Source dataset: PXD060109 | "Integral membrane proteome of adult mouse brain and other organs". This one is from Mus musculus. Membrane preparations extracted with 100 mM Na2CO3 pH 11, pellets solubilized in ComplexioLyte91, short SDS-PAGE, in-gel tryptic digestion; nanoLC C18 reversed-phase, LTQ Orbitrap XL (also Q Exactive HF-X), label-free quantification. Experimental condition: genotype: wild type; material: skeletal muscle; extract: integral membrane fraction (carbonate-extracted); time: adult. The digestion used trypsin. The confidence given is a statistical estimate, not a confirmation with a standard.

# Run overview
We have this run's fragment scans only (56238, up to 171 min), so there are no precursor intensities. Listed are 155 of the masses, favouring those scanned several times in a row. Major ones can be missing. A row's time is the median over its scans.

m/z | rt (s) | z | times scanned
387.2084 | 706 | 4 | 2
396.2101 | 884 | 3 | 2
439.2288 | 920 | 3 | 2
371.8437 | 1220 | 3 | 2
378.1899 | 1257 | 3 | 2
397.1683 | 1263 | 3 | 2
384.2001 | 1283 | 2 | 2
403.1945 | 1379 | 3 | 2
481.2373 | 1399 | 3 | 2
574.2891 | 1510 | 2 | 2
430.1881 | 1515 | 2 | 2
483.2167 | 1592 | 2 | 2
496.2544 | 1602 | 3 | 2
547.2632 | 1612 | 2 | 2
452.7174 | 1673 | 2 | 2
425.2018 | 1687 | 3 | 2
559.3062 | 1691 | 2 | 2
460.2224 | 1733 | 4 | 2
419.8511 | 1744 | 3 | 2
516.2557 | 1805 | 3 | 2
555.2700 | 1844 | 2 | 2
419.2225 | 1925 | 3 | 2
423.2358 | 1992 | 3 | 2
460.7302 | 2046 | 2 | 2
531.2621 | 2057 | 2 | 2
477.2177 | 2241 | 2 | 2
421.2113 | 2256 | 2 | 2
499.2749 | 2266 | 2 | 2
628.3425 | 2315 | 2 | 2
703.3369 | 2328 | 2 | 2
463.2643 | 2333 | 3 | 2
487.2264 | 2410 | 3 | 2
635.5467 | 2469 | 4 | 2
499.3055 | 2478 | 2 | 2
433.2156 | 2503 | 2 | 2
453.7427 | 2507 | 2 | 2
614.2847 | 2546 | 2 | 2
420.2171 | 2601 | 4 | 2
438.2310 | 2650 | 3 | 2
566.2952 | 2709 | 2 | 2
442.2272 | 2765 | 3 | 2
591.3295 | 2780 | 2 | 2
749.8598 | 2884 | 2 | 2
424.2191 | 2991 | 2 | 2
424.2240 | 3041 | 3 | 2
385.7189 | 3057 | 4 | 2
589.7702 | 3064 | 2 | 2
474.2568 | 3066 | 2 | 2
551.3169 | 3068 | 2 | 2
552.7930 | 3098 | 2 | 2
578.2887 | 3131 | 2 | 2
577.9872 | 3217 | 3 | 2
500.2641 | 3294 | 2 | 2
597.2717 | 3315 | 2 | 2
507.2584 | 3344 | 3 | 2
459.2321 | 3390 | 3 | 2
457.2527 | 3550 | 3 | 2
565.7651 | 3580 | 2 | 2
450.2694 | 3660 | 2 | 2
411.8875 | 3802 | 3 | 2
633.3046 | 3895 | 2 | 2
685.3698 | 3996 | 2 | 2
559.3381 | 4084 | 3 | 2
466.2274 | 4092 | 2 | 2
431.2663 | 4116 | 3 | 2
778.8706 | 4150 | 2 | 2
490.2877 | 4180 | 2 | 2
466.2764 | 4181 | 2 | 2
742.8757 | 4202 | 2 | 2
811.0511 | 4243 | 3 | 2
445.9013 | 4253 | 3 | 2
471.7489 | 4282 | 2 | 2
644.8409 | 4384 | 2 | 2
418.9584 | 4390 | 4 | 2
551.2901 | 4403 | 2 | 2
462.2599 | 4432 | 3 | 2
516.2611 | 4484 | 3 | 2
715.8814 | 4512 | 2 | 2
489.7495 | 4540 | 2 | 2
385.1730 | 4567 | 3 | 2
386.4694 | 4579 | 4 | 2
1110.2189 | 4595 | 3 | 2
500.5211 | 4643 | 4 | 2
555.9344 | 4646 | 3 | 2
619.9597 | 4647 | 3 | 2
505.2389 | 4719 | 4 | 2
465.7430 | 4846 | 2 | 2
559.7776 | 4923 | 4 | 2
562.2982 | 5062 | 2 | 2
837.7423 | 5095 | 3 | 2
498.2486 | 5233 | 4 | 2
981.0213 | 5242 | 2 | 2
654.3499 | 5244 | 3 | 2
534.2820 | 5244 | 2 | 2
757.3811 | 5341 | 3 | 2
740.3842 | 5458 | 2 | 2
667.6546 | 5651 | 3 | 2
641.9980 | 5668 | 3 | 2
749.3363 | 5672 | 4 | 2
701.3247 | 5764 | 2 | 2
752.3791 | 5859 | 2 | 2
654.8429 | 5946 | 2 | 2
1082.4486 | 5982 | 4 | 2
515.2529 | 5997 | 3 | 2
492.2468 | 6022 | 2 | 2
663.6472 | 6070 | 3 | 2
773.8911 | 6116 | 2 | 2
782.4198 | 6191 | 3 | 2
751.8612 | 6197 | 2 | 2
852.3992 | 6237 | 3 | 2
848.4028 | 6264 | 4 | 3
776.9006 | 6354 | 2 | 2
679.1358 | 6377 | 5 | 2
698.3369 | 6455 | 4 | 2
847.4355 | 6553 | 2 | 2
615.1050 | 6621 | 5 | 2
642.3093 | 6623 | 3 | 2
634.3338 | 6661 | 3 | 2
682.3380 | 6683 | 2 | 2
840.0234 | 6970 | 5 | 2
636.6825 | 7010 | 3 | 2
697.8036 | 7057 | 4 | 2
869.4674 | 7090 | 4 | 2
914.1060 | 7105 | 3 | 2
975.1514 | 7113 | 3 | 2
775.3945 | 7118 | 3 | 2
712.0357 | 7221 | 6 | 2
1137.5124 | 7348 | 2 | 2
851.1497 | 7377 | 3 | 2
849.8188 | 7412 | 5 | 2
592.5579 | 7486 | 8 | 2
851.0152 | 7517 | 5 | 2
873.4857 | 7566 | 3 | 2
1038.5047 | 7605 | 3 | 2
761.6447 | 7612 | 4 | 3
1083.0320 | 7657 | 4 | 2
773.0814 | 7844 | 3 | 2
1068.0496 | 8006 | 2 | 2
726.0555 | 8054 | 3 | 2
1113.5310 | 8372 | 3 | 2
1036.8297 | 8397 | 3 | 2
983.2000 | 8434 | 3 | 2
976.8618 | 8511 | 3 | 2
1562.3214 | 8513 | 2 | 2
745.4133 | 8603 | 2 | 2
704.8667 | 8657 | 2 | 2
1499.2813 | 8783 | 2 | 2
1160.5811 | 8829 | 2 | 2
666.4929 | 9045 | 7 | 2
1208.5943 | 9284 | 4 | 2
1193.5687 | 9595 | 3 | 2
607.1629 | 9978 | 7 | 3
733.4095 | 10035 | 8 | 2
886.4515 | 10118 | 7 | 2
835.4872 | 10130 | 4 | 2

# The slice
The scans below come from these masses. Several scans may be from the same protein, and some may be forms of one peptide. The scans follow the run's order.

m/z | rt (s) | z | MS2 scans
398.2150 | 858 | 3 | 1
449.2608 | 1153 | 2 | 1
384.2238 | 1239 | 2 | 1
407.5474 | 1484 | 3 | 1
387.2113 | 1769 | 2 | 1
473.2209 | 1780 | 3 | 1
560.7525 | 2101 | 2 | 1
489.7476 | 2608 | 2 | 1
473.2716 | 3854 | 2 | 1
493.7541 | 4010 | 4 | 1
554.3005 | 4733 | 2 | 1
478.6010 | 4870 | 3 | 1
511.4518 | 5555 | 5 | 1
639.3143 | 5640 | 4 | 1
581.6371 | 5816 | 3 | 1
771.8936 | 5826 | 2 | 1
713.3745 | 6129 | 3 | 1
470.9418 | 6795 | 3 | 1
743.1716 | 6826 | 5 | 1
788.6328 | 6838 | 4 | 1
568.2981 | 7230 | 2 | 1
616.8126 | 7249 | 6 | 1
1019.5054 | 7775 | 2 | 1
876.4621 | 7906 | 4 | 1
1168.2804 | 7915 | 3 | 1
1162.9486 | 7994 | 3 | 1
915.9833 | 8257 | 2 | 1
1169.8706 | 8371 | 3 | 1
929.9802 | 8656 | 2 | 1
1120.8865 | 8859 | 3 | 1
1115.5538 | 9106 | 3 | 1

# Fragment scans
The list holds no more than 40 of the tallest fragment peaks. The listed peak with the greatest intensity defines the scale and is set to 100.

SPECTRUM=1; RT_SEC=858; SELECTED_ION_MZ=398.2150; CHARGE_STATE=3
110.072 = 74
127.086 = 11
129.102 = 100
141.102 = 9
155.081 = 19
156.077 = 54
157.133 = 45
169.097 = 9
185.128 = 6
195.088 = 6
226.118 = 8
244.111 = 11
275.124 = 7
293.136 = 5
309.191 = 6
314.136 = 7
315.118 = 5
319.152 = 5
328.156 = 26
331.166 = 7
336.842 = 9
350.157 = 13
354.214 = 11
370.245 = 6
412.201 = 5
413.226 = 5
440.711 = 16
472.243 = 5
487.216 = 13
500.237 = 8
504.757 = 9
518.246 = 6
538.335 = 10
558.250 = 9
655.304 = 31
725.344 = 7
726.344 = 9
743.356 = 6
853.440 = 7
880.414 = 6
Annotated peaks: 156.077 (y1 +H), 293.136 (y2 +H), 350.157 (y3 +G), 487.216 (y4 +H), 244.111 (y4^2), 558.250 (y5 +A), 655.304 (y6 +P), 328.156 (y6^2), 726.344 (y7 +A), 412.201 (y8^2 +P), 880.414 (y9 +G), 440.711 (y9^2), 504.757 (y10^2 +K), 336.842 (y10^3), 185.128 (b2 +AL), 370.245 (b4 +KG), 538.335 (b6 +PA), 275.124 (y2-18), 309.191 (b7-18^2), 157.133 (a2), 127.086 (GP-28 internal), 141.102 (PA-28 internal), 155.081 (GP internal), 169.097 (PA internal), 195.088 (HG internal), 226.118 (GPA internal), 354.214 (KGPA internal), 500.237 (PAHGH internal), 110.072 (imm. H)
Best match: ALKGPAPAHGHH (prob. 99%)

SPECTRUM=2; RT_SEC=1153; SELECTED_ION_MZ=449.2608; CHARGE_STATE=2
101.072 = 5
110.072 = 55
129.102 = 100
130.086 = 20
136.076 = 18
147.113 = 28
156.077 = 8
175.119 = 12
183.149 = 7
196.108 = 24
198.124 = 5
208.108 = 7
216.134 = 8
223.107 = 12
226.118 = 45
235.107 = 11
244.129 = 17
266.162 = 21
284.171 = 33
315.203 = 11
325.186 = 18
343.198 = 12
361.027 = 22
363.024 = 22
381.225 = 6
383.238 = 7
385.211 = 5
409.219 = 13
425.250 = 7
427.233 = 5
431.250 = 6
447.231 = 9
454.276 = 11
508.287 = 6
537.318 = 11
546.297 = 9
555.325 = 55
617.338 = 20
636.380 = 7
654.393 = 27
Annotated peaks: 147.113 (y1 +K), 284.171 (y2 +H), 383.238 (y3 +V), 454.276 (y4 +A), 555.325 (y5 +T), 654.393 (y6 +V), 244.129 (b2 +[Formyl]-SK), 343.198 (b3 +V), 129.102 (y1-18), 130.086 (y1-17), 266.162 (y2-18), 537.318 (y5-18), 636.380 (y6-18), 226.118 (b2-18), 325.186 (b3-18), 216.134 (a2), 315.203 (a3), 409.219 (TAVH internal), 110.072 (imm. H)
Best match: [Formyl]-SKVTAVHK (prob. 80%); or S[Formyl]KVTAVHK (prob. 5%)
The doubt is over which residue is modified.

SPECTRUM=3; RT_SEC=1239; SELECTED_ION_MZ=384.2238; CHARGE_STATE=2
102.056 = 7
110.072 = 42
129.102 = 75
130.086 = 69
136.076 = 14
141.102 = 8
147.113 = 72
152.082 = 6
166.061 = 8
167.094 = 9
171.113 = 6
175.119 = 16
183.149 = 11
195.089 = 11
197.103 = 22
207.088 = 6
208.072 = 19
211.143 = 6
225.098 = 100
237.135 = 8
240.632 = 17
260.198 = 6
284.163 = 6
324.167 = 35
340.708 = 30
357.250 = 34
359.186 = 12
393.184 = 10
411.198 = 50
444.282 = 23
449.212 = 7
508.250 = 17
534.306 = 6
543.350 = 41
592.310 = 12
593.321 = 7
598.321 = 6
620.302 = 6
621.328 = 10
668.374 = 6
Annotated peaks: 147.113 (y1 +K), 260.198 (y2 +I), 357.250 (y3 +P), 444.282 (y4 +S), 543.350 (y5 +V), 340.708 (y6^2 +H), 225.098 (b2 +SH), 324.167 (b3 +V), 411.198 (b4 +S), 508.250 (b5 +P), 129.102 (y1-18), 130.086 (y1-17), 207.088 (b2-18), 393.184 (b4-18), 197.103 (a2), 183.149 (PI-28 internal), 211.143 (PI internal), 237.135 (HV internal), 284.163 (VSP internal), 110.072 (imm. H)
Best match: SHVSPIK (prob. 99%)

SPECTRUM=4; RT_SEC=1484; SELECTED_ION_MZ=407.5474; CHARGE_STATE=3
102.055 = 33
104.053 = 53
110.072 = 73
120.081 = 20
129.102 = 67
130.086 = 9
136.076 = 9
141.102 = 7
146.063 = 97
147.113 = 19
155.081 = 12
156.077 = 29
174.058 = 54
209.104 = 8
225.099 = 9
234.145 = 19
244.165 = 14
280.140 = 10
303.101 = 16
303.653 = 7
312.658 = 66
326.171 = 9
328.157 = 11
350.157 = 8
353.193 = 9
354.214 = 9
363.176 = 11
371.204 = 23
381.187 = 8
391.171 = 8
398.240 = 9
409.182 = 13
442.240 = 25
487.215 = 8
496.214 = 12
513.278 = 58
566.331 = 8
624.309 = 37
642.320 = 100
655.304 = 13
Annotated peaks: 156.077 (y1 +H), 350.157 (y3 +GH), 487.215 (y4 +H), 655.304 (y6 +PA), 328.157 (y6^2), 398.240 (b4), 566.331 (b6 +PA), 110.072 (imm. H)
Best match: [Formyl]-ALKGPAPAHGHH (prob. 30%)

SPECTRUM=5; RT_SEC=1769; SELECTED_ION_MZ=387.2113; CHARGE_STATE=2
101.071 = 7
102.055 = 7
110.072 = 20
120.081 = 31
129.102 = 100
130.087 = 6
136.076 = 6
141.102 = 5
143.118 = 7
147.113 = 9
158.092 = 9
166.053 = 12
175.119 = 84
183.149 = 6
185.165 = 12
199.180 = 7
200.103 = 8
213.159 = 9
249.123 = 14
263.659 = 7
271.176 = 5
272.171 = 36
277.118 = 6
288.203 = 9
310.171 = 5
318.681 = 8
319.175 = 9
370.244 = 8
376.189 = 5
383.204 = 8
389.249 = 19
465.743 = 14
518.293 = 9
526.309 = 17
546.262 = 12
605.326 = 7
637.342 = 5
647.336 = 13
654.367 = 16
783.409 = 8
Annotated peaks: 175.119 (y1 +R), 288.203 (y2 +L), 389.249 (y3 +T), 518.293 (y4 +E), 158.092 (y1-17), 271.176 (y2-17), 102.055 (imm. E)
Best match: SPAETLR (prob. 35%); or APTISER (prob. 35%)
More than one peptide fits the precursor and some of the fragments.

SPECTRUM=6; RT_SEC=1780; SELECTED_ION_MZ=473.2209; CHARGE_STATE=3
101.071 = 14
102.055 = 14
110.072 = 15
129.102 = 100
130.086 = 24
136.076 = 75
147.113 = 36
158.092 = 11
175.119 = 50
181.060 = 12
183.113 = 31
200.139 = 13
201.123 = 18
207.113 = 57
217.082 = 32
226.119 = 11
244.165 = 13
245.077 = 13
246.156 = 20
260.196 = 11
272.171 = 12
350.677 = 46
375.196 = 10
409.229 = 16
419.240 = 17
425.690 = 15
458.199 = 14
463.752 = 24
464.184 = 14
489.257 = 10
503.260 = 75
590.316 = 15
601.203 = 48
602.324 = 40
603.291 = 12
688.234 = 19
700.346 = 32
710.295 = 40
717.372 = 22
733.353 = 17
Annotated peaks: 175.119 (y1 +R), 246.156 (y2 +A), 375.196 (y3 +E), 503.260 (y4 +Q), 602.324 (y5 +V), 409.229 (y7^2 +SK), 601.203 (b5), 688.234 (b6 +S), 458.199 (b8^2 +KV), 158.092 (y1-17), 101.071 (imm. Q), 102.055 (imm. E)
Best match: C[Pyro-carbamidomethyl]RGEDSKVQEAR (prob. 70%)

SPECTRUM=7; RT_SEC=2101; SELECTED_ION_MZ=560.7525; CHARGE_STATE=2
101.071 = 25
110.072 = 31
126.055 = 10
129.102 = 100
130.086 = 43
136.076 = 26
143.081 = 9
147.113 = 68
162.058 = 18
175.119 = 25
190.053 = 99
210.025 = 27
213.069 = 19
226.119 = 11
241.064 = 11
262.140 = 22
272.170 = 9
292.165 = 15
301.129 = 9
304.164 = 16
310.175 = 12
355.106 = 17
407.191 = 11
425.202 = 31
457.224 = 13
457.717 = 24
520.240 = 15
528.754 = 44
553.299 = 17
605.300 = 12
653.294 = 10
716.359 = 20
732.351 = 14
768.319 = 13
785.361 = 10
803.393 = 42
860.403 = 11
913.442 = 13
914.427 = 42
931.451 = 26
Annotated peaks: 147.113 (y1 +K), 262.140 (y2 +D), 425.202 (y3 +Y), 553.299 (y4 +K), 716.359 (y5 +Y), 803.393 (y6 +S), 931.451 (y7 +Q), 190.053 (b1 +[Acetyl]-M[Oxidation]), 129.102 (y1-18), 130.086 (y1-17), 407.191 (y3-18), 913.442 (y7-18), 914.427 (y7-17), 457.224 (y7-18^2), 457.717 (y7-17^2), 162.058 (a1), 528.754 (parent-64^2), 292.165 (YK internal), 101.071 (imm. Q), 136.076 (imm. Y)
Best match: [Acetyl]-M[Oxidation]QSYKYDK (prob. 99%)

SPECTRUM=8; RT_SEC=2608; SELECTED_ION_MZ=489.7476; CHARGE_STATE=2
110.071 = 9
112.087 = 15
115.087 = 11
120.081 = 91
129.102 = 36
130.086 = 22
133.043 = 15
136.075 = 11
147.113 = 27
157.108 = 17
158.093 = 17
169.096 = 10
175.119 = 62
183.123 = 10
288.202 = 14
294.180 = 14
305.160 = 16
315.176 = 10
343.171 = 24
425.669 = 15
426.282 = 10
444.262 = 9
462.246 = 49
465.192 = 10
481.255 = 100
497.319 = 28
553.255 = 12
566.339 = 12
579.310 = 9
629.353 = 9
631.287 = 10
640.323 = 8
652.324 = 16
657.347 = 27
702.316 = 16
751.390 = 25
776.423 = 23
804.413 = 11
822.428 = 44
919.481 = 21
Annotated peaks: 147.113 (y1 +K), 294.180 (y2 +F), 579.310 (y5 +DAV), 129.102 (y1-18), 130.086 (y1-17), 804.413 (y7-17), 120.081 (imm. F)
Best match: [Formyl]-ENKDAVFK (prob. 20%); or ENK[Formyl]DAVFK (prob. 15%)
The doubt is over which residue is modified.

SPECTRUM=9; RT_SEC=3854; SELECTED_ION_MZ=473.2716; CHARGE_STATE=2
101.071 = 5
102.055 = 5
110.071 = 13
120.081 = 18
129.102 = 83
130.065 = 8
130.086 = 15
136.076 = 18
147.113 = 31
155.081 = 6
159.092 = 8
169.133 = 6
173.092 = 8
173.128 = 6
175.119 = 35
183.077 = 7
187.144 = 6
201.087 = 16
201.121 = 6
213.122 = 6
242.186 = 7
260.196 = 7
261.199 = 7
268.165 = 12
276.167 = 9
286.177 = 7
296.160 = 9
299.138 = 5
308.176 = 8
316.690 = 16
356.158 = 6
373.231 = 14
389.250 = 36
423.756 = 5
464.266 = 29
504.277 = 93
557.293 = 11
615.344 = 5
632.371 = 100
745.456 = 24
Annotated peaks: 175.119 (y1 +R), 632.371 (y5), 316.690 (y5^2), 745.456 (y6 +I), 373.231 (y6^2), 201.087 (b2 +EA), 615.344 (y5-17), 308.176 (y5-17^2), 183.077 (b2-18), 296.160 (b3-18), 102.055 (a1), 173.092 (a2), 286.177 (a3), 464.266 (parent-18^2)
Best match: EAIISEKR (prob. 60%); or EAISERIK (prob. 20%)
More than one peptide fits the precursor and some of the fragments.

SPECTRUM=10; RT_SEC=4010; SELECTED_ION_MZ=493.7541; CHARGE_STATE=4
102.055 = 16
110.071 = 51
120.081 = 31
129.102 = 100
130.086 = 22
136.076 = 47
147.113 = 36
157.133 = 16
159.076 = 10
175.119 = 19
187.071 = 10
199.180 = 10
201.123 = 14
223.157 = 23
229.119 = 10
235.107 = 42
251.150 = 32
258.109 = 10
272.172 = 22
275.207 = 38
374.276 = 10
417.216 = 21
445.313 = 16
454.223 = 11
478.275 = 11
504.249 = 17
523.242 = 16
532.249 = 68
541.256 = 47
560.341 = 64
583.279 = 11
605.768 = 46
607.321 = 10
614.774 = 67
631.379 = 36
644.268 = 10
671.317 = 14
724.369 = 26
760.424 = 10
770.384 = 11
Annotated peaks: 147.113 (y1 +K), 275.207 (y2 +K), 374.276 (y3 +V), 445.313 (y4 +A), 560.341 (y5 +D), 631.379 (y6 +A), 251.150 (b2 +HL), 478.275 (b4 +NL), 607.321 (b5 +E), 770.384 (b6 +Y), 454.223 (b7^2 +H), 541.256 (b9^2 +SS), 614.774 (b10^2 +M[Oxidation]), 671.317 (b11^2 +I), 129.102 (y1-18), 130.086 (y1-17), 532.249 (b9-18^2), 605.768 (b10-18^2), 159.076 (AD-28 internal), 187.071 (AD internal), 258.109 (ADA internal), 102.055 (imm. E), 110.071 (imm. H), 136.076 (imm. Y)
Best match: HLNLEYHSSM[Oxidation]IADAVKK (prob. 99%)

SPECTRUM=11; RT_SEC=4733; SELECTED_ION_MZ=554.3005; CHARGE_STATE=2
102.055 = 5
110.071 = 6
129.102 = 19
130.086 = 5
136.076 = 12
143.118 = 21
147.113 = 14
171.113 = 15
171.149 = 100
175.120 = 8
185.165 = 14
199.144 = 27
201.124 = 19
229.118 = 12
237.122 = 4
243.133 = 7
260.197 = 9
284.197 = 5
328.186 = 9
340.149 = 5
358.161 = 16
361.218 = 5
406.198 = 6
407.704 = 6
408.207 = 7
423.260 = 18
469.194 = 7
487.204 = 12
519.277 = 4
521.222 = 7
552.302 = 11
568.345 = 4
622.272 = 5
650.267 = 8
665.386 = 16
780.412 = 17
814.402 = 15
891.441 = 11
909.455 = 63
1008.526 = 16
Annotated peaks: 147.113 (y1 +K), 260.197 (y2 +L), 423.260 (y3 +Y), 552.302 (y4 +E), 665.386 (y5 +I), 780.412 (y6 +D), 909.455 (y7 +E), 1008.526 (y8 +V), 199.144 (b2 +VV), 328.186 (b3 +E), 129.102 (y1-18), 130.086 (y1-17), 891.441 (y7-18), 171.149 (a2), 201.124 (VE-28 internal), 229.118 (VE internal), 243.133 (IE internal), 340.149 (EDI-18 internal), 358.161 (EDI internal), 406.198 (IEY internal), 487.204 (EDIE internal), 519.277 (IEYL internal), 521.222 (DIEY internal), 102.055 (imm. E), 136.076 (imm. Y)
Best match: VVEDIEYLK (prob. 99%)

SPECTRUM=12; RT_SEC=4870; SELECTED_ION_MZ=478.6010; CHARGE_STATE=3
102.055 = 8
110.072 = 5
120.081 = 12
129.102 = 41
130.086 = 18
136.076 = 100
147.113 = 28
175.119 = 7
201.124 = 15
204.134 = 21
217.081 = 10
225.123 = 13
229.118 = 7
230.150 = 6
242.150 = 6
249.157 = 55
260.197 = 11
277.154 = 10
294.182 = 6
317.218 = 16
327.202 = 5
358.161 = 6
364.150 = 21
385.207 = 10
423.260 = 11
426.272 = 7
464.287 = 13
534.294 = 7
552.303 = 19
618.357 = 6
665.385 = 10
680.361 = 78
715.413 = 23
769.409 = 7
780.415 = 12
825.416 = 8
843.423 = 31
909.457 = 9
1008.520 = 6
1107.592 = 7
Relative to scan 11, the neutral mass is about 326.19 Da heavier. Recurring here: that scan's y1, y2, y3, y4, y5, y6, y7 and y8.
Annotated peaks: 147.113 (y1 +K), 260.197 (y2 +L), 423.260 (y3 +Y), 552.303 (y4 +E), 665.385 (y5 +I), 780.415 (y6 +D), 909.457 (y7 +E), 1008.520 (y8 +V), 1107.592 (y9 +V), 327.202 (b3 +PTK), 426.272 (b4 +V), 769.409 (b7 +VED), 385.207 (b7^2), 129.102 (y1-18), 130.086 (y1-17), 534.294 (y4-18), 358.161 (EDI internal), 102.055 (imm. E), 136.076 (imm. Y)
Best match: PTKVVEDIEYLK (prob. 99%)

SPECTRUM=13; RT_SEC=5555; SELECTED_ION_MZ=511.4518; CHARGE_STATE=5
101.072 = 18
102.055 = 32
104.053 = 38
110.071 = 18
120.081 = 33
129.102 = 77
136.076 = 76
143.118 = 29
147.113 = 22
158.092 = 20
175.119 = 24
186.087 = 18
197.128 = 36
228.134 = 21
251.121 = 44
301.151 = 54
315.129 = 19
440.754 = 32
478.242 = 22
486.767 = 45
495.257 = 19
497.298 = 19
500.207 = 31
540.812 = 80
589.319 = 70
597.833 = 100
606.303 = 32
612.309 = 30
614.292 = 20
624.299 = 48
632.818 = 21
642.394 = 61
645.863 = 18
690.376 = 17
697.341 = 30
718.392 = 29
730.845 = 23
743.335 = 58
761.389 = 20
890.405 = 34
Annotated peaks: 147.113 (y1 +K), 495.257 (y4 +NAY), 624.299 (y5 +E), 301.151 (b3 +KGD), 730.845 (b13^2), 129.102 (y1-18), 315.129 (ENA internal), 101.072 (imm. Q), 102.055 (imm. E), 104.053 (imm. M), 110.071 (imm. H), 136.076 (imm. Y)
Best match: KGDPHEM[Oxidation]KVTSAYLQDIENAYK (prob. 60%)

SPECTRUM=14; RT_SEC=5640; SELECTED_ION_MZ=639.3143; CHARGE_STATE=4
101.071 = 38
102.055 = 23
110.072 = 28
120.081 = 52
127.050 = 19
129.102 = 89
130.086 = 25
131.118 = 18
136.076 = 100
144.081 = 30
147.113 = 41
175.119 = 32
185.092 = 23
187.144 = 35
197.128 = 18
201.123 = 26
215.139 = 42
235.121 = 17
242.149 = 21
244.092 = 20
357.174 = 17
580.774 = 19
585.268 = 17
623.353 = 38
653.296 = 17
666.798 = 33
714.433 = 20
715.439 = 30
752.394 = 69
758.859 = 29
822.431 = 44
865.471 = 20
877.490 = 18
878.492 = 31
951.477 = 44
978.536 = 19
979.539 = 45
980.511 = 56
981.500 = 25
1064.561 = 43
Annotated peaks: 147.113 (y1 +K), 623.353 (y5), 752.394 (y6 +E), 865.471 (y7 +I), 980.511 (y8 +D), 585.268 (b11^2), 666.798 (b12^2 +Y), 129.102 (y1-18), 130.086 (y1-17), 101.071 (imm. Q), 102.055 (imm. E), 110.072 (imm. H), 136.076 (imm. Y)
Best match: GDPHEM[Oxidation]KVTSAYLQDIENAYKK isolated at M+1 (prob. 75%); or GDP[Oxidation]HEMKVTSAYLQDIENAYKK isolated at M+1 (prob. 15%)
The doubt is over which residue is modified.

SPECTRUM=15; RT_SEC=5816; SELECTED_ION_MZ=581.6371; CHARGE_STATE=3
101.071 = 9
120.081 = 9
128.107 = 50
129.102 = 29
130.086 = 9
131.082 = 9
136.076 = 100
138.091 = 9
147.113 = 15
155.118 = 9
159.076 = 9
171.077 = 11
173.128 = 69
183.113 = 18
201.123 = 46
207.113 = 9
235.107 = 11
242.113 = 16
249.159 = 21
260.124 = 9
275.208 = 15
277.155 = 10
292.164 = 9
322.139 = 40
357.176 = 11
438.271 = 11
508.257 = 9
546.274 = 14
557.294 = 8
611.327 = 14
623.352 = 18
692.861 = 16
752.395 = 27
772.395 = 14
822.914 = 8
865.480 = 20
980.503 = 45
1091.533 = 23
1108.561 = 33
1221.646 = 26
Annotated peaks: 147.113 (y1 +K), 275.208 (y2 +K), 438.271 (y3 +Y), 623.352 (y5 +NA), 752.395 (y6 +E), 865.480 (y7 +I), 980.503 (y8 +D), 1108.561 (y9 +Q), 1221.646 (y10 +L), 611.327 (y10^2), 692.861 (y11^2 +Y), 201.123 (b2 +VT), 129.102 (y1-18), 130.086 (y1-17), 1091.533 (y9-17), 546.274 (y9-17^2), 183.113 (b2-18), 173.128 (a2), 131.082 (SA-28 internal), 159.076 (SA internal), 207.113 (AY-28 internal), 235.107 (AY internal), 242.113 (TSA-18 internal), 249.159 (YL-28 internal), 260.124 (TSA internal), 277.155 (YL internal), 292.164 (YK internal), 322.139 (SAY internal), 357.176 (LQD internal), 101.071 (imm. Q), 136.076 (imm. Y)
Best match: VTSAYLQDIENAYKK (prob. 99%)

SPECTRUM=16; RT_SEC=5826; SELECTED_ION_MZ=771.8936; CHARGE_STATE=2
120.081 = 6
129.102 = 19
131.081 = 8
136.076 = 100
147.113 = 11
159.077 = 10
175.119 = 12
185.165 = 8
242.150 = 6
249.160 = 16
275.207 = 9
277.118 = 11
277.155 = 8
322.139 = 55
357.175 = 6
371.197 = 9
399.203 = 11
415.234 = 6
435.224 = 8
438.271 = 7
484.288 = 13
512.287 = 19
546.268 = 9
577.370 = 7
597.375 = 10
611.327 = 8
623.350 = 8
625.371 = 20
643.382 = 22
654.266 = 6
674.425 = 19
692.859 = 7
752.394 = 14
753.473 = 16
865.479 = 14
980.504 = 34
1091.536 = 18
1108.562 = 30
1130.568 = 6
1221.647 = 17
Compared with scan 15, this peptide measures about 200.12 Da lighter. Shared peaks include scan 15's y5, y6, y7, y8, y9, y10, y10^2 and y11^2.
Annotated peaks: 147.113 (y1 +K), 275.207 (y2 +K), 438.271 (y3 +Y), 623.350 (y5 +NA), 752.394 (y6 +E), 865.479 (y7 +I), 980.504 (y8 +D), 1108.562 (y9 +Q), 1221.647 (y10 +L), 611.327 (y10^2), 692.859 (y11^2 +Y), 159.077 (b2 +SA), 322.139 (b3 +Y), 435.224 (b4 +L), 129.102 (y1-18), 1091.536 (y9-17), 546.268 (y9-17^2), 131.081 (a2), 242.150 (LQ internal), 249.160 (YL-28 internal), 277.155 (YL internal), 357.175 (LQD internal), 136.076 (imm. Y)
Best match: SAYLQDIENAYKK (prob. 99%)

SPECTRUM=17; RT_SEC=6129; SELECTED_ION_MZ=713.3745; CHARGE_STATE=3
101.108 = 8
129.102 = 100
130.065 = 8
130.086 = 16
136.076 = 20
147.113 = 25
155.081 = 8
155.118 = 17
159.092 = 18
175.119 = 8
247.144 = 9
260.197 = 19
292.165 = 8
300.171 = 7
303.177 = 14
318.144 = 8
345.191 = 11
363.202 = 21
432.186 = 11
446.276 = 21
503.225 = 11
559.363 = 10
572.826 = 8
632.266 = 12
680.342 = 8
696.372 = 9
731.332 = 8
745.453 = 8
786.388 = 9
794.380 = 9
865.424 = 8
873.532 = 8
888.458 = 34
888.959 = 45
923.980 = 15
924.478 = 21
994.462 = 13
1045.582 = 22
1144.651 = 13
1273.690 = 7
Annotated peaks: 147.113 (y1 +K), 260.197 (y2 +L), 446.276 (y3 +W), 559.363 (y4 +I), 873.532 (y6 +KW), 1045.582 (y8 +GD), 1144.651 (y9 +V), 572.826 (y9^2), 1273.690 (y10 +E), 888.458 (y15^2), 923.980 (y16^2 +A), 292.165 (b2 +KY), 363.202 (b3 +A), 680.342 (b6 +PGY), 794.380 (b7 +N), 865.424 (b8 +A), 994.462 (b9 +E), 129.102 (y1-18), 130.086 (y1-17), 345.191 (b3-18), 101.108 (a1), 155.081 (PG internal), 300.171 (WI internal), 318.144 (PGY internal), 432.186 (PGYN internal), 503.225 (PGYNA internal), 632.266 (PGYNAE internal), 136.076 (imm. Y), 159.092 (imm. W), 888.959 (y15^2+i), 924.478 (y16^2+i)
Best match: KYAPGYNAEVGDKWIWLK (prob. 99%)

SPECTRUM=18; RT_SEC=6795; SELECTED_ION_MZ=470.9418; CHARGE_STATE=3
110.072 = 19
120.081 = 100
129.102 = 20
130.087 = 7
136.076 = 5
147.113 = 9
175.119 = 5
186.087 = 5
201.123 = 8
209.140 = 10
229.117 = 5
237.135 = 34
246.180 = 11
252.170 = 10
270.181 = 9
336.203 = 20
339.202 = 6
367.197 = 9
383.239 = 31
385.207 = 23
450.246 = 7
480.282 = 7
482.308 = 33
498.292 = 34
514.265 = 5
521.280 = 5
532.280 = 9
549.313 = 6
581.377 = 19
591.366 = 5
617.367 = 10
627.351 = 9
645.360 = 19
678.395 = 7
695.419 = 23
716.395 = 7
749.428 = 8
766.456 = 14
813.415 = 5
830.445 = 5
Annotated peaks: 147.113 (y1 +K), 246.180 (y2 +V), 383.239 (y3 +H), 482.308 (y4 +V), 581.377 (y5 +V), 695.419 (y6 +N), 766.456 (y7 +A), 270.181 (b2 +[Formyl]-KL), 385.207 (b3 +D), 498.292 (b4 +L), 645.360 (b5 +F), 716.395 (b6 +A), 830.445 (b7 +N), 130.087 (y1-17), 678.395 (y6-17), 749.428 (y7-17), 252.170 (b2-18), 367.197 (b3-18), 480.282 (b4-18), 627.351 (b5-18), 813.415 (b7-17), 129.102 (a1), 617.367 (a5), 186.087 (AN internal), 201.123 (LD-28 internal), 209.140 (VH-28 internal), 229.117 (LD internal), 237.135 (VH internal), 336.203 (VVH internal), 450.246 (NVVH internal), 110.072 (imm. H), 120.081 (imm. F)
Best match: [Formyl]-KLDLFANVVHVK (prob. 85%)

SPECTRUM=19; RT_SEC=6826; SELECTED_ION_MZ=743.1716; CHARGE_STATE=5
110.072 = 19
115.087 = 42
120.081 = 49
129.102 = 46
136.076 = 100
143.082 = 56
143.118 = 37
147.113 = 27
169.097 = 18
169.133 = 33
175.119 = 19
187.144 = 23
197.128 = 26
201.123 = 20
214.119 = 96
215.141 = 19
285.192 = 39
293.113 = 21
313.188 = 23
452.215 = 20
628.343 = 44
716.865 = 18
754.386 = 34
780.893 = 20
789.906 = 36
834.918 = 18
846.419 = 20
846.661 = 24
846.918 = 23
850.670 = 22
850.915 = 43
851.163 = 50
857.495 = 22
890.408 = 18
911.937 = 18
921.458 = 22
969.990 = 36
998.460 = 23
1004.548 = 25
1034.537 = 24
Annotated peaks: 147.113 (y1 +K), 452.215 (y4 +SSM), 754.386 (y13^2), 789.906 (y14^2 +A), 143.082 (b2 +AA), 214.119 (b3 +A), 313.188 (b4 +V), 129.102 (y1-18), 780.893 (y14-18^2), 911.937 (y16-17^2), 115.087 (a2), 285.192 (a4), 110.072 (imm. H), 120.081 (imm. F)
Best match: AAAVPVEFKEHHLSEVQNM[Oxidation]ASEEKLEQVLSSMK (prob. 90%)

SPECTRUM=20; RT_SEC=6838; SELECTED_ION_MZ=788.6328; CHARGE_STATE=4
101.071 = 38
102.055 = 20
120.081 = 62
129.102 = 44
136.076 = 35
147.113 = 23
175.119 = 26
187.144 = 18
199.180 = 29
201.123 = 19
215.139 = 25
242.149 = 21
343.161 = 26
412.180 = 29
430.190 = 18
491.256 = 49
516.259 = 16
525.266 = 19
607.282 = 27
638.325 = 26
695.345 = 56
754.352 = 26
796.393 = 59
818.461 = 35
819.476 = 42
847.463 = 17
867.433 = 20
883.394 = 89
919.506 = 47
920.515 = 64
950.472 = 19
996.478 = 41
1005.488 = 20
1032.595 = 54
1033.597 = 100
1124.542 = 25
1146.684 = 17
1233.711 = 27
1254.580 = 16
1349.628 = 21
Annotated peaks: 175.119 (y1 +R), 491.256 (y5), 638.325 (y6 +F), 695.345 (y7 +G), 796.393 (y8 +T), 867.433 (y9 +A), 1254.580 (y13), 950.472 (y18^2), 607.282 (b5), 754.352 (b6 +F), 883.394 (b7 +E), 996.478 (b8 +L), 1124.542 (b9 +Q), 1005.488 (y19-18^2), 242.149 (LQ internal), 101.071 (imm. Q), 102.055 (imm. E), 120.081 (imm. F)
Best match: RFSSEFELQQLEQFKADNSATGFGTGTR (prob. 90%)
Another precursor seems to contribute: VDQSILTGESVSVIK (2+, m/z 787.94): 147.113 (y1), 343.161 (b3), 430.190 (b4), 818.461 (y8), 919.506 (y9), 1032.595 (y10)

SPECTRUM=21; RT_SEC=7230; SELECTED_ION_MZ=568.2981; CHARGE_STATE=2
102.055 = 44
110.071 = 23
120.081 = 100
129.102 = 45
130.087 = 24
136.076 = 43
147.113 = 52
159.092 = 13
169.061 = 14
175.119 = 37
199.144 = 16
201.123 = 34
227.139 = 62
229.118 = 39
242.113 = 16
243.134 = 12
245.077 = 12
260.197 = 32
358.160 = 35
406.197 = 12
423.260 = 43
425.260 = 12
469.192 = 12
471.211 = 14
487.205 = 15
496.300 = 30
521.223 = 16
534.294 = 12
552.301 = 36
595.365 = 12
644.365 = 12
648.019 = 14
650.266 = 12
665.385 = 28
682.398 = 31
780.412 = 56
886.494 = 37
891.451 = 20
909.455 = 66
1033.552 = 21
Against scan 11, the neutral mass is about 28.00 Da heavier. Shared peaks include that scan's y1, y2, y3, y4, y5, y6 and y7. Moved by the same mass: scan 11's b2 to 227.139.
Annotated peaks: 147.113 (y1 +K), 260.197 (y2 +L), 423.260 (y3 +Y), 552.301 (y4 +E), 665.385 (y5 +I), 780.412 (y6 +D), 909.455 (y7 +E), 227.139 (b2 +[Formyl]-VV), 471.211 (b4 +ED), 129.102 (y1-18), 130.087 (y1-17), 534.294 (y4-18), 891.451 (y7-18), 199.144 (a2), 201.123 (VE-28 internal), 229.118 (VE internal), 243.134 (IE internal), 245.077 (ED internal), 358.160 (EDI internal), 406.197 (IEY internal), 487.205 (EDIE internal), 521.223 (DIEY internal), 102.055 (imm. E), 136.076 (imm. Y)
Best match: [Formyl]-VVEDIEYLK (prob. 85%)

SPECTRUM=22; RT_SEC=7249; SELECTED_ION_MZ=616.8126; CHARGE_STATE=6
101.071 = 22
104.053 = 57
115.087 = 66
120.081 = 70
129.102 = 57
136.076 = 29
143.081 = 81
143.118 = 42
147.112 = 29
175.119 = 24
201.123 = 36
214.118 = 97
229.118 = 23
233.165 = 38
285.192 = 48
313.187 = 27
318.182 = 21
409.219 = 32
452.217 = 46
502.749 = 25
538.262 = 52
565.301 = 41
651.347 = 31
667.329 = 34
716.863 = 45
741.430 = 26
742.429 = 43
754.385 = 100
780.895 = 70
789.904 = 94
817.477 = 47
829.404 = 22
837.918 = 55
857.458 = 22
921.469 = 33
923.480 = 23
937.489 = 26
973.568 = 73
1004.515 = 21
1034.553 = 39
Compared with scan 19, this peptide measures about 15.99 Da lighter. Recurring here: that scan's b2, b3, b4, y1, y4, y13^2 and y14^2.
Annotated peaks: 147.112 (y1 +K), 452.217 (y4 +SSM), 565.301 (y5 +L), 921.469 (y8 +EQV), 1034.553 (y9 +L), 754.385 (y13^2), 789.904 (y14^2 +A), 143.081 (b2 +AA), 214.118 (b3 +A), 313.187 (b4 +V), 129.102 (y1-18), 780.895 (y14-18^2), 115.087 (a2), 285.192 (a4), 201.123 (LS internal), 229.118 (VE internal), 101.071 (imm. Q), 104.053 (imm. M), 120.081 (imm. F)
Best match: AAAVPVEFKEHHLSEVQNMASEEKLEQVLSSMK (prob. 90%)

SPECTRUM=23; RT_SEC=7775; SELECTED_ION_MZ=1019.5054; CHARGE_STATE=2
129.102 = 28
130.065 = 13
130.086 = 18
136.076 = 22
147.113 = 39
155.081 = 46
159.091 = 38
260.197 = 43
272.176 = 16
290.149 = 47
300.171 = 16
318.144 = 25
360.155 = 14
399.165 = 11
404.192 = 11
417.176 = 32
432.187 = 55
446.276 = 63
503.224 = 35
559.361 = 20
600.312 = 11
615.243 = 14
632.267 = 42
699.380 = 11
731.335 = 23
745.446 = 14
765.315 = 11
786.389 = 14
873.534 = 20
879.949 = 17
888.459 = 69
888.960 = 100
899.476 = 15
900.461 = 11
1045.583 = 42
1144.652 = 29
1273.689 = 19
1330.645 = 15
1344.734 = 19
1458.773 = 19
Compared with scan 17, this peptide measures about 100.11 Da lighter. Shared peaks include that scan's y2, y3, y4, y6, y8, y9, y10 and y15^2. Shifted by that mass: that scan's b8 to 765.315 (b7 here).
Annotated peaks: 147.113 (y1 +K), 260.197 (y2 +L), 446.276 (y3 +W), 559.361 (y4 +I), 745.446 (y5 +W), 873.534 (y6 +K), 1045.583 (y8 +GD), 1144.652 (y9 +V), 1273.689 (y10 +E), 1344.734 (y11 +A), 1458.773 (y12 +N), 888.459 (y15^2 +PGY), 360.155 (b3 +[Formyl]-YAP), 417.176 (b4 +G), 765.315 (b7 +YNA), 129.102 (y1-18), 130.086 (y1-17), 879.949 (y15-17^2), 399.165 (b4-18), 155.081 (PG internal), 272.176 (WI-28 internal), 300.171 (WI internal), 318.144 (PGY internal), 432.187 (PGYN internal), 503.224 (PGYNA internal), 632.267 (PGYNAE internal), 136.076 (imm. Y), 159.091 (imm. W), 888.960 (y15^2+i)
Best match: [Formyl]-YAPGYNAEVGDKWIWLK (prob. 90%)

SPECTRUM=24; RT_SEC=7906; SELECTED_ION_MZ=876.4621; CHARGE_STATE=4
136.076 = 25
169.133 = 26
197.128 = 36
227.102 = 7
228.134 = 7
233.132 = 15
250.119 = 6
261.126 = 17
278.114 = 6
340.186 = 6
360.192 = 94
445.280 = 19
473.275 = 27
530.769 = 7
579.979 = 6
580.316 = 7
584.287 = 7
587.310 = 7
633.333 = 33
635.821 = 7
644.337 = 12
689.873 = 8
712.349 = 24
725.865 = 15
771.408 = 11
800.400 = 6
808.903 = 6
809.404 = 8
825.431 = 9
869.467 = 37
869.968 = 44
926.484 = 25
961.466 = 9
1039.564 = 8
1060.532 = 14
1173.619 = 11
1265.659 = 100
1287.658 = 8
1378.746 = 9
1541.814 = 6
Annotated peaks: 584.287 (y5), 712.349 (y7 +GA), 825.431 (y8 +I), 926.484 (y9 +T), 1039.564 (y10 +I), 1265.659 (y12 +PE), 633.333 (y12^2), 1378.746 (y13 +L), 689.873 (y13^2), 1541.814 (y14 +Y), 771.408 (y14^2), 869.467 (y16^2 +PV), 579.979 (y16^3), 261.126 (b2 +M[Oxidation]L), 360.192 (b3 +V), 961.466 (b8), 1060.532 (b9 +V), 530.769 (b9^2), 1173.619 (b10 +L), 587.310 (b10^2), 1287.658 (b11 +N), 644.337 (b11^2), 725.865 (b12^2 +Y), 197.128 (b2-64), 635.821 (b11-17^2), 233.132 (a2), 227.102 (PE internal), 228.134 (VQ internal), 250.119 (NY-28 internal), 278.114 (NY internal), 340.186 (LPE internal), 473.275 (IPVY internal), 136.076 (imm. Y), 580.316 (y16^3+i), 869.968 (y16^2+i)
Best match: M[Oxidation]LVQDKTEVLNYTTIPVYLPEITIGAHQGSR (prob. 99%)

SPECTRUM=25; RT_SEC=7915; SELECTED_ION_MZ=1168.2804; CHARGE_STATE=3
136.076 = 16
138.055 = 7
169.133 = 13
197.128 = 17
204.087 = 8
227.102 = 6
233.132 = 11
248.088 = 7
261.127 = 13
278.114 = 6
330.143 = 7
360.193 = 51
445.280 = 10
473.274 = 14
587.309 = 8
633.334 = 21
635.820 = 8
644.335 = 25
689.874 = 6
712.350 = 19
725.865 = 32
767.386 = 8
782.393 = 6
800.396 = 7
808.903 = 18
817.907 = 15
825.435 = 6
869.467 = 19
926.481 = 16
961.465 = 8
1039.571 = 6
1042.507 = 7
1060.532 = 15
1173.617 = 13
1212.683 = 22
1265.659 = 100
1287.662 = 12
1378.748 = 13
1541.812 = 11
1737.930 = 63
Same neutral mass as scan 24, at another charge and at about the same time. The peaks in common include that scan's y9, y10, y12, y12^2, y13, y13^2, y14 and y16^2.
Annotated peaks: 712.350 (y7), 825.435 (y8 +I), 926.481 (y9 +T), 1039.571 (y10 +I), 1265.659 (y12 +PE), 633.334 (y12^2), 1378.748 (y13 +L), 689.874 (y13^2), 1541.812 (y14 +Y), 1737.930 (y16 +PV), 869.467 (y16^2), 261.127 (b2 +M[Oxidation]L), 360.193 (b3 +V), 961.465 (b8), 1060.532 (b9 +V), 1173.617 (b10 +L), 587.309 (b10^2), 1287.662 (b11 +N), 644.335 (b11^2), 725.865 (b12^2 +Y), 197.128 (b2-64), 635.820 (b11-17^2), 767.386 (b13-18^2), 817.907 (b14-18^2), 233.132 (a2), 227.102 (PE internal), 278.114 (NY internal), 473.274 (IPVY internal), 136.076 (imm. Y)
Best match: M[Oxidation]LVQDKTEVLNYTTIPVYLPEITIGAHQGSR (prob. 99%)

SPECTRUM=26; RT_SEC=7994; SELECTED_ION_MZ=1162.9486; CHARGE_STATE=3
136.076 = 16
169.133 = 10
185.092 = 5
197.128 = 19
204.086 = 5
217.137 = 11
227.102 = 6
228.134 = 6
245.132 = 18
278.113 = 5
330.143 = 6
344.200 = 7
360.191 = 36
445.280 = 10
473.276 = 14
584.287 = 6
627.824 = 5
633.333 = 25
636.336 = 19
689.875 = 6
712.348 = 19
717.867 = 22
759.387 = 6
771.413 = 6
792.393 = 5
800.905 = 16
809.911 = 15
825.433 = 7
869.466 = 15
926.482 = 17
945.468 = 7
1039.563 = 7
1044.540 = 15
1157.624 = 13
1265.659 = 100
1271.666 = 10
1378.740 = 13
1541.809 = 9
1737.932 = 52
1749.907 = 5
Against scan 24, this peptide measures about 16.00 Da lighter. Shared peaks include scan 24's y10, y12, y12^2, y13, y13^2, y14, y14^2 and y16^2. Moved by the same mass: that scan's b2 to 245.132, b3 to 344.200, b8 to 945.468, b9 to 1044.540, b10 to 1157.624.
Annotated peaks: 584.287 (y5), 712.348 (y7 +GA), 825.433 (y8 +I), 926.482 (y9 +T), 1039.563 (y10 +I), 1265.659 (y12 +PE), 633.333 (y12^2), 1378.740 (y13 +L), 689.875 (y13^2), 1541.809 (y14 +Y), 771.413 (y14^2), 1737.932 (y16 +PV), 869.466 (y16^2), 245.132 (b2 +ML), 344.200 (b3 +V), 945.468 (b8), 1044.540 (b9 +V), 1157.624 (b10 +L), 1271.666 (b11 +N), 636.336 (b11^2), 717.867 (b12^2 +Y), 1749.907 (b15 +TTI), 627.824 (b11-17^2), 759.387 (b13-18^2), 809.911 (b14-18^2), 217.137 (a2), 169.133 (PV-28 internal), 197.128 (PV internal), 227.102 (PE internal), 228.134 (VQ internal), 278.113 (NY internal), 360.191 (PVY internal), 473.276 (IPVY internal), 136.076 (imm. Y)
Best match: MLVQDKTEVLNYTTIPVYLPEITIGAHQGSR (prob. 99%)

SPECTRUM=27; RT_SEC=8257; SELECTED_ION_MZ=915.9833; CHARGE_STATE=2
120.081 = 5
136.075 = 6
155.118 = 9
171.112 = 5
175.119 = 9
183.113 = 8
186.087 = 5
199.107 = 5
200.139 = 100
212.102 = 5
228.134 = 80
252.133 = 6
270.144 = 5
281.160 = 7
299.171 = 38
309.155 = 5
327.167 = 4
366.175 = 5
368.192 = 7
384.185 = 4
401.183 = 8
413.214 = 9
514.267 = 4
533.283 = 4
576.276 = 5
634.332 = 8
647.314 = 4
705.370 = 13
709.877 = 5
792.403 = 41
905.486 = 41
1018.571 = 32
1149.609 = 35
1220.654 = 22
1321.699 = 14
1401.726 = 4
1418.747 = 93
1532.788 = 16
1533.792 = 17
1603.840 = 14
Annotated peaks: 175.119 (y1 +R), 533.283 (y4 +NML), 634.332 (y5 +T), 705.370 (y6 +A), 792.403 (y7 +S), 905.486 (y8 +L), 1018.571 (y9 +L), 1149.609 (y10 +M), 1220.654 (y11 +A), 1321.699 (y12 +T), 1418.747 (y13 +P), 709.877 (y13^2), 1532.788 (y14 +N), 1603.840 (y15 +A), 228.134 (b2 +NI), 299.171 (b3 +A), 413.214 (b4 +N), 1401.726 (y13-17), 281.160 (b3-18), 200.139 (a2), 171.112 (PT-28 internal), 186.087 (AN internal), 199.107 (PT internal), 212.102 (NP internal), 252.133 (PTA-18 internal), 270.144 (PTA internal), 384.185 (ANPT internal), 401.183 (PTAM internal), 514.267 (PTAML internal), 1533.792 (y14+i)
Best match: NIANPTAMLLSATNMLR (prob. 99%)

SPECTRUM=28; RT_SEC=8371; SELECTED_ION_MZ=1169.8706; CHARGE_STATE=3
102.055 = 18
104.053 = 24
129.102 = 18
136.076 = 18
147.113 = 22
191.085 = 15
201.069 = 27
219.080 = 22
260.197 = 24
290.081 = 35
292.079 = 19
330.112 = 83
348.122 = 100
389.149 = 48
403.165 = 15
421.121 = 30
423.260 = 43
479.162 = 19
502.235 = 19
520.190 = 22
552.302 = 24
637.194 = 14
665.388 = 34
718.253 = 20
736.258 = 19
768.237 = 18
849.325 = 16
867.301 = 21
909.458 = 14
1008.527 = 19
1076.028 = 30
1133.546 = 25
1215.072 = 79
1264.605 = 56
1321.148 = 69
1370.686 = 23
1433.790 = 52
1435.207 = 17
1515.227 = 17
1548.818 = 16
Compared with scan 12, the neutral mass is about 2073.81 Da heavier. Shared peaks include that scan's y1, y2, y3, y4, y5, y7 and y8.
Annotated peaks: 147.113 (y1 +K), 260.197 (y2 +L), 423.260 (y3 +Y), 552.302 (y4 +E), 665.388 (y5 +I), 909.458 (y7 +ED), 1008.527 (y8 +V), 1433.790 (y12), 1548.818 (y13 +D), 1076.028 (y18^2), 1133.546 (y19^2 +D), 1215.072 (y20^2 +Y), 1264.605 (y21^2 +V), 1321.148 (y22^2 +L), 1370.686 (y23^2 +V), 1435.207 (y24^2 +E), 1515.227 (y25^2 +C[Carbamidomethyl]), 219.080 (b2 +MS), 348.122 (b3 +E), 479.162 (b4 +M), 768.237 (b6 +C[Carbamidomethyl]E), 867.301 (b7 +V), 129.102 (y1-18), 201.069 (b2-18), 330.112 (b3-18), 191.085 (a2), 290.081 (C[Carbamidomethyl]E internal), 292.079 (MC[Carbamidomethyl] internal), 389.149 (C[Carbamidomethyl]EV internal), 403.165 (SWE internal), 421.121 (EMC[Carbamidomethyl] internal), 502.235 (C[Carbamidomethyl]EVL internal), 520.190 (MC[Carbamidomethyl]EV internal), 102.055 (imm. E), 104.053 (imm. M), 136.076 (imm. Y)
Best match: MSEMC[Carbamidomethyl]EVLVYDSWEAEDPTKVVEDIEYLK (prob. 99%)

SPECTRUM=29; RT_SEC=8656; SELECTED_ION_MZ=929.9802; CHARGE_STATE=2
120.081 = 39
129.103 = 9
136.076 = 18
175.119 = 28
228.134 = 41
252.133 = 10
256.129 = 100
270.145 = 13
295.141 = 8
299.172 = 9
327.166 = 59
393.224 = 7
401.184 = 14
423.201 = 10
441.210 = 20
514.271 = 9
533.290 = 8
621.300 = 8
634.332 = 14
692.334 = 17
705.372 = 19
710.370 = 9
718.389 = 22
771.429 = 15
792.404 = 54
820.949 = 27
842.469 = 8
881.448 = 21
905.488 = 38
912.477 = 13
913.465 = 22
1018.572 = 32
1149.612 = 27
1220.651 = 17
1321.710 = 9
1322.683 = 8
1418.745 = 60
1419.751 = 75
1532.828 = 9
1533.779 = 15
Against scan 27, this peptide measures about 27.99 Da heavier. The peaks in common include that scan's y5, y6, y7, y8, y9, y10, y11 and y13. Shifted by that mass: that scan's b2 to 256.129, b3 to 327.166, b4 to 441.210.
Annotated peaks: 175.119 (y1 +R), 533.290 (y4 +NML), 634.332 (y5 +T), 705.372 (y6 +A), 792.404 (y7 +S), 905.488 (y8 +L), 1018.572 (y9 +L), 1149.612 (y10 +M), 1220.651 (y11 +A), 1418.745 (y13 +PT), 256.129 (b2 +[Formyl]-NI), 327.166 (b3 +A), 441.210 (b4 +N), 423.201 (b4-18), 621.300 (b6-18), 692.334 (b7-18), 228.134 (a2), 299.172 (a3), 252.133 (PTA-18 internal), 270.145 (PTA internal), 401.184 (PTAM internal), 514.271 (PTAML internal), 1419.751 (y13+i)
Best match: [Formyl]-NIANPTAMLLSATNMLR (prob. 85%)

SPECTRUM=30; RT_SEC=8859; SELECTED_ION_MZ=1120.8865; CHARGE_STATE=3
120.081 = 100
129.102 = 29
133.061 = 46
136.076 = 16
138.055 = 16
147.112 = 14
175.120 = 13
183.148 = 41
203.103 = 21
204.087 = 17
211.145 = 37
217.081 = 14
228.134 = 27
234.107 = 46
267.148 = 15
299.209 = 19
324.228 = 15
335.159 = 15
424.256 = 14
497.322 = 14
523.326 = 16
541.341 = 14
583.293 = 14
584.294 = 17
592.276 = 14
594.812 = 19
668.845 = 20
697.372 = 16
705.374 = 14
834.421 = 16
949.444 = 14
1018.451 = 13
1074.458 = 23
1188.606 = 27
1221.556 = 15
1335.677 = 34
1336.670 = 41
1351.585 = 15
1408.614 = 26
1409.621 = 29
Annotated peaks: 133.061 (y1 +N), 234.107 (y2 +T), 335.159 (y3 +T), 705.374 (y6 +KLE), 834.421 (y7 +E), 949.444 (y8 +D), 1351.585 (y12), 1408.614 (y13 +G), 228.134 (b3 +AVG), 541.341 (b6 +VTI), 1188.606 (b12), 1335.677 (b13 +F), 217.081 (y2-17), 523.326 (b6-18), 183.148 (PL-28 internal), 203.103 (TT internal), 211.145 (PL internal), 324.228 (PLI internal), 120.081 (imm. F), 1336.670 (b13+i), 1409.621 (y13+i)
Best match: AVGVTIGC[Carbamidomethyl]ILGM[Oxidation]FPLIFFGGSEEDEKLETTN (prob. 90%)

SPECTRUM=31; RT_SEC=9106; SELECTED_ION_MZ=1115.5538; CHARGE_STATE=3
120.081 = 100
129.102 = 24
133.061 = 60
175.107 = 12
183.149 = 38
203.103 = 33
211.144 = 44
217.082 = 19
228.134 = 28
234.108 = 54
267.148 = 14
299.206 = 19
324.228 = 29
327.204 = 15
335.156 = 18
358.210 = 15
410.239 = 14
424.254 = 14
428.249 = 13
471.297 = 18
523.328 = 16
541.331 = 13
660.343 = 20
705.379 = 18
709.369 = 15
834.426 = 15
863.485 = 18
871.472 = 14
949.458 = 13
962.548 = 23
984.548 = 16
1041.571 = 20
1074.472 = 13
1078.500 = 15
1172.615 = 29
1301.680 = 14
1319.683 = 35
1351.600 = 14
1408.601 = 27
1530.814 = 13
Compared with scan 30, the neutral mass is about 16.00 Da lighter. Shared peaks include that scan's y1, y2, y3, y6, y7, y8, y12 and y13. Shifted by that mass: that scan's b12 to 1172.615, b13 to 1319.683.
Annotated peaks: 133.061 (y1 +N), 234.108 (y2 +T), 335.156 (y3 +T), 705.379 (y6 +KLE), 834.426 (y7 +E), 949.458 (y8 +D), 1078.500 (y9 +E), 1351.600 (y12 +GSE), 1408.601 (y13 +G), 228.134 (b3 +AVG), 327.204 (b4 +V), 428.249 (b5 +T), 541.331 (b6 +I), 871.472 (b9 +GC[Carbamidomethyl]I), 984.548 (b10 +L), 1041.571 (b11 +G), 1172.615 (b12 +M), 1319.683 (b13 +F), 217.082 (y2-17), 410.239 (b5-18), 523.328 (b6-18), 1301.680 (b13-18), 299.206 (a4), 175.107 (TT-28 internal), 183.149 (PL-28 internal), 203.103 (TT internal), 211.144 (PL internal), 324.228 (PLI internal), 358.210 (FPL internal), 471.297 (FPLI internal), 120.081 (imm. F)
Best match: AVGVTIGC[Carbamidomethyl]ILGMFPLIFFGGSEEDEKLETTN (prob. 99%)

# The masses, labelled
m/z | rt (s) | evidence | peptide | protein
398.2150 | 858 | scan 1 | ALKGPAPAHGHH | Atp5mj
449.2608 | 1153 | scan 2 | [Formyl]-SKVTAVHK (site uncertain) | Idh3b
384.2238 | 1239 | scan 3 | SHVSPIK | Itgam
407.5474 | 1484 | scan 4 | [Formyl]-ALKGPAPAHGHH (only a guess) | Atp5mj, if the peptide is right
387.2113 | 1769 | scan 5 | SPAETLR (only a guess) | -
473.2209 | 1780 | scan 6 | C[Pyro-carbamidomethyl]RGEDSKVQEAR (uncertain) | Plpp3, if the peptide is right
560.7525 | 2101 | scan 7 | [Acetyl]-M[Oxidation]QSYKYDK | Plpp3
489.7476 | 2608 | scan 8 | [Formyl]-ENKDAVFK (only a guess) | Anpep, if the peptide is right
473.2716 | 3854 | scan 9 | EAIISEKR (uncertain) | -
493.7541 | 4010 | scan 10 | HLNLEYHSSM[Oxidation]IADAVKK | Idh3b
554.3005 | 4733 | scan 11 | VVEDIEYLK | Ndufa10
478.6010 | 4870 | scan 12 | PTKVVEDIEYLK | Ndufa10
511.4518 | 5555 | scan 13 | KGDPHEM[Oxidation]KVTSAYLQDIENAYK (uncertain) | Ndufa10, if the peptide is right
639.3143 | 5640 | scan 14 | GDPHEM[Oxidation]KVTSAYLQDIENAYKK isolated at M+1 (site uncertain) | Ndufa10
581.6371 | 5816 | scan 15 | VTSAYLQDIENAYKK | Ndufa10
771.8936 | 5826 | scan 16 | SAYLQDIENAYKK | Ndufa10
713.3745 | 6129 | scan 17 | KYAPGYNAEVGDKWIWLK | Ndufa10
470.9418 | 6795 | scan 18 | [Formyl]-KLDLFANVVHVK | Idh3b
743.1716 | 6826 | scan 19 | AAAVPVEFKEHHLSEVQNM[Oxidation]ASEEKLEQVLSSMK | Idh3b
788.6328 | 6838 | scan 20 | RFSSEFELQQLEQFKADNSATGFGTGTR | Anpep
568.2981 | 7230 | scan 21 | [Formyl]-VVEDIEYLK | Ndufa10
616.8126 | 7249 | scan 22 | AAAVPVEFKEHHLSEVQNMASEEKLEQVLSSMK | Idh3b
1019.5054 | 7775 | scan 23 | [Formyl]-YAPGYNAEVGDKWIWLK | Ndufa10
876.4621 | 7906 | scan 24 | M[Oxidation]LVQDKTEVLNYTTIPVYLPEITIGAHQGSR | Ndufa10
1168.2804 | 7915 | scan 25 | M[Oxidation]LVQDKTEVLNYTTIPVYLPEITIGAHQGSR | Ndufa10
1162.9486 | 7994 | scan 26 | MLVQDKTEVLNYTTIPVYLPEITIGAHQGSR | Ndufa10
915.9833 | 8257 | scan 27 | NIANPTAMLLSATNMLR | Idh3b
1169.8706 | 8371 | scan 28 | MSEMC[Carbamidomethyl]EVLVYDSWEAEDPTKVVEDIEYLK | Ndufa10
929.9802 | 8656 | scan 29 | [Formyl]-NIANPTAMLLSATNMLR | Idh3b
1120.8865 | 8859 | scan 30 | AVGVTIGC[Carbamidomethyl]ILGM[Oxidation]FPLIFFGGSEEDEKLETTN | Tmem65
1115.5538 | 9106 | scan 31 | AVGVTIGC[Carbamidomethyl]ILGMFPLIFFGGSEEDEKLETTN | Tmem65

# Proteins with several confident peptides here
- Scans 2, 10, 18, 19, 22, 27 and 29: 5 peptides of Isocitrate dehydrogenase [NAD] subunit, mitochondrial (Idh3b, Q91VA7). These scans cover residues 72-104, 134-145, 210-217 and 317-350 of its 384 residues.
- Scans 11, 12, 14, 15, 16, 17, 21, 23, 24, 25, 26 and 28: 9 peptides of NADH dehydrogenase [ubiquinone] 1 alpha subcomplex subunit 10, mitochondrial (Ndufa10, Q99LC3). These scans cover residues 222-243, 249-277, 296-326 and 338-355 of its 355 residues. Scan 13 may belong here too.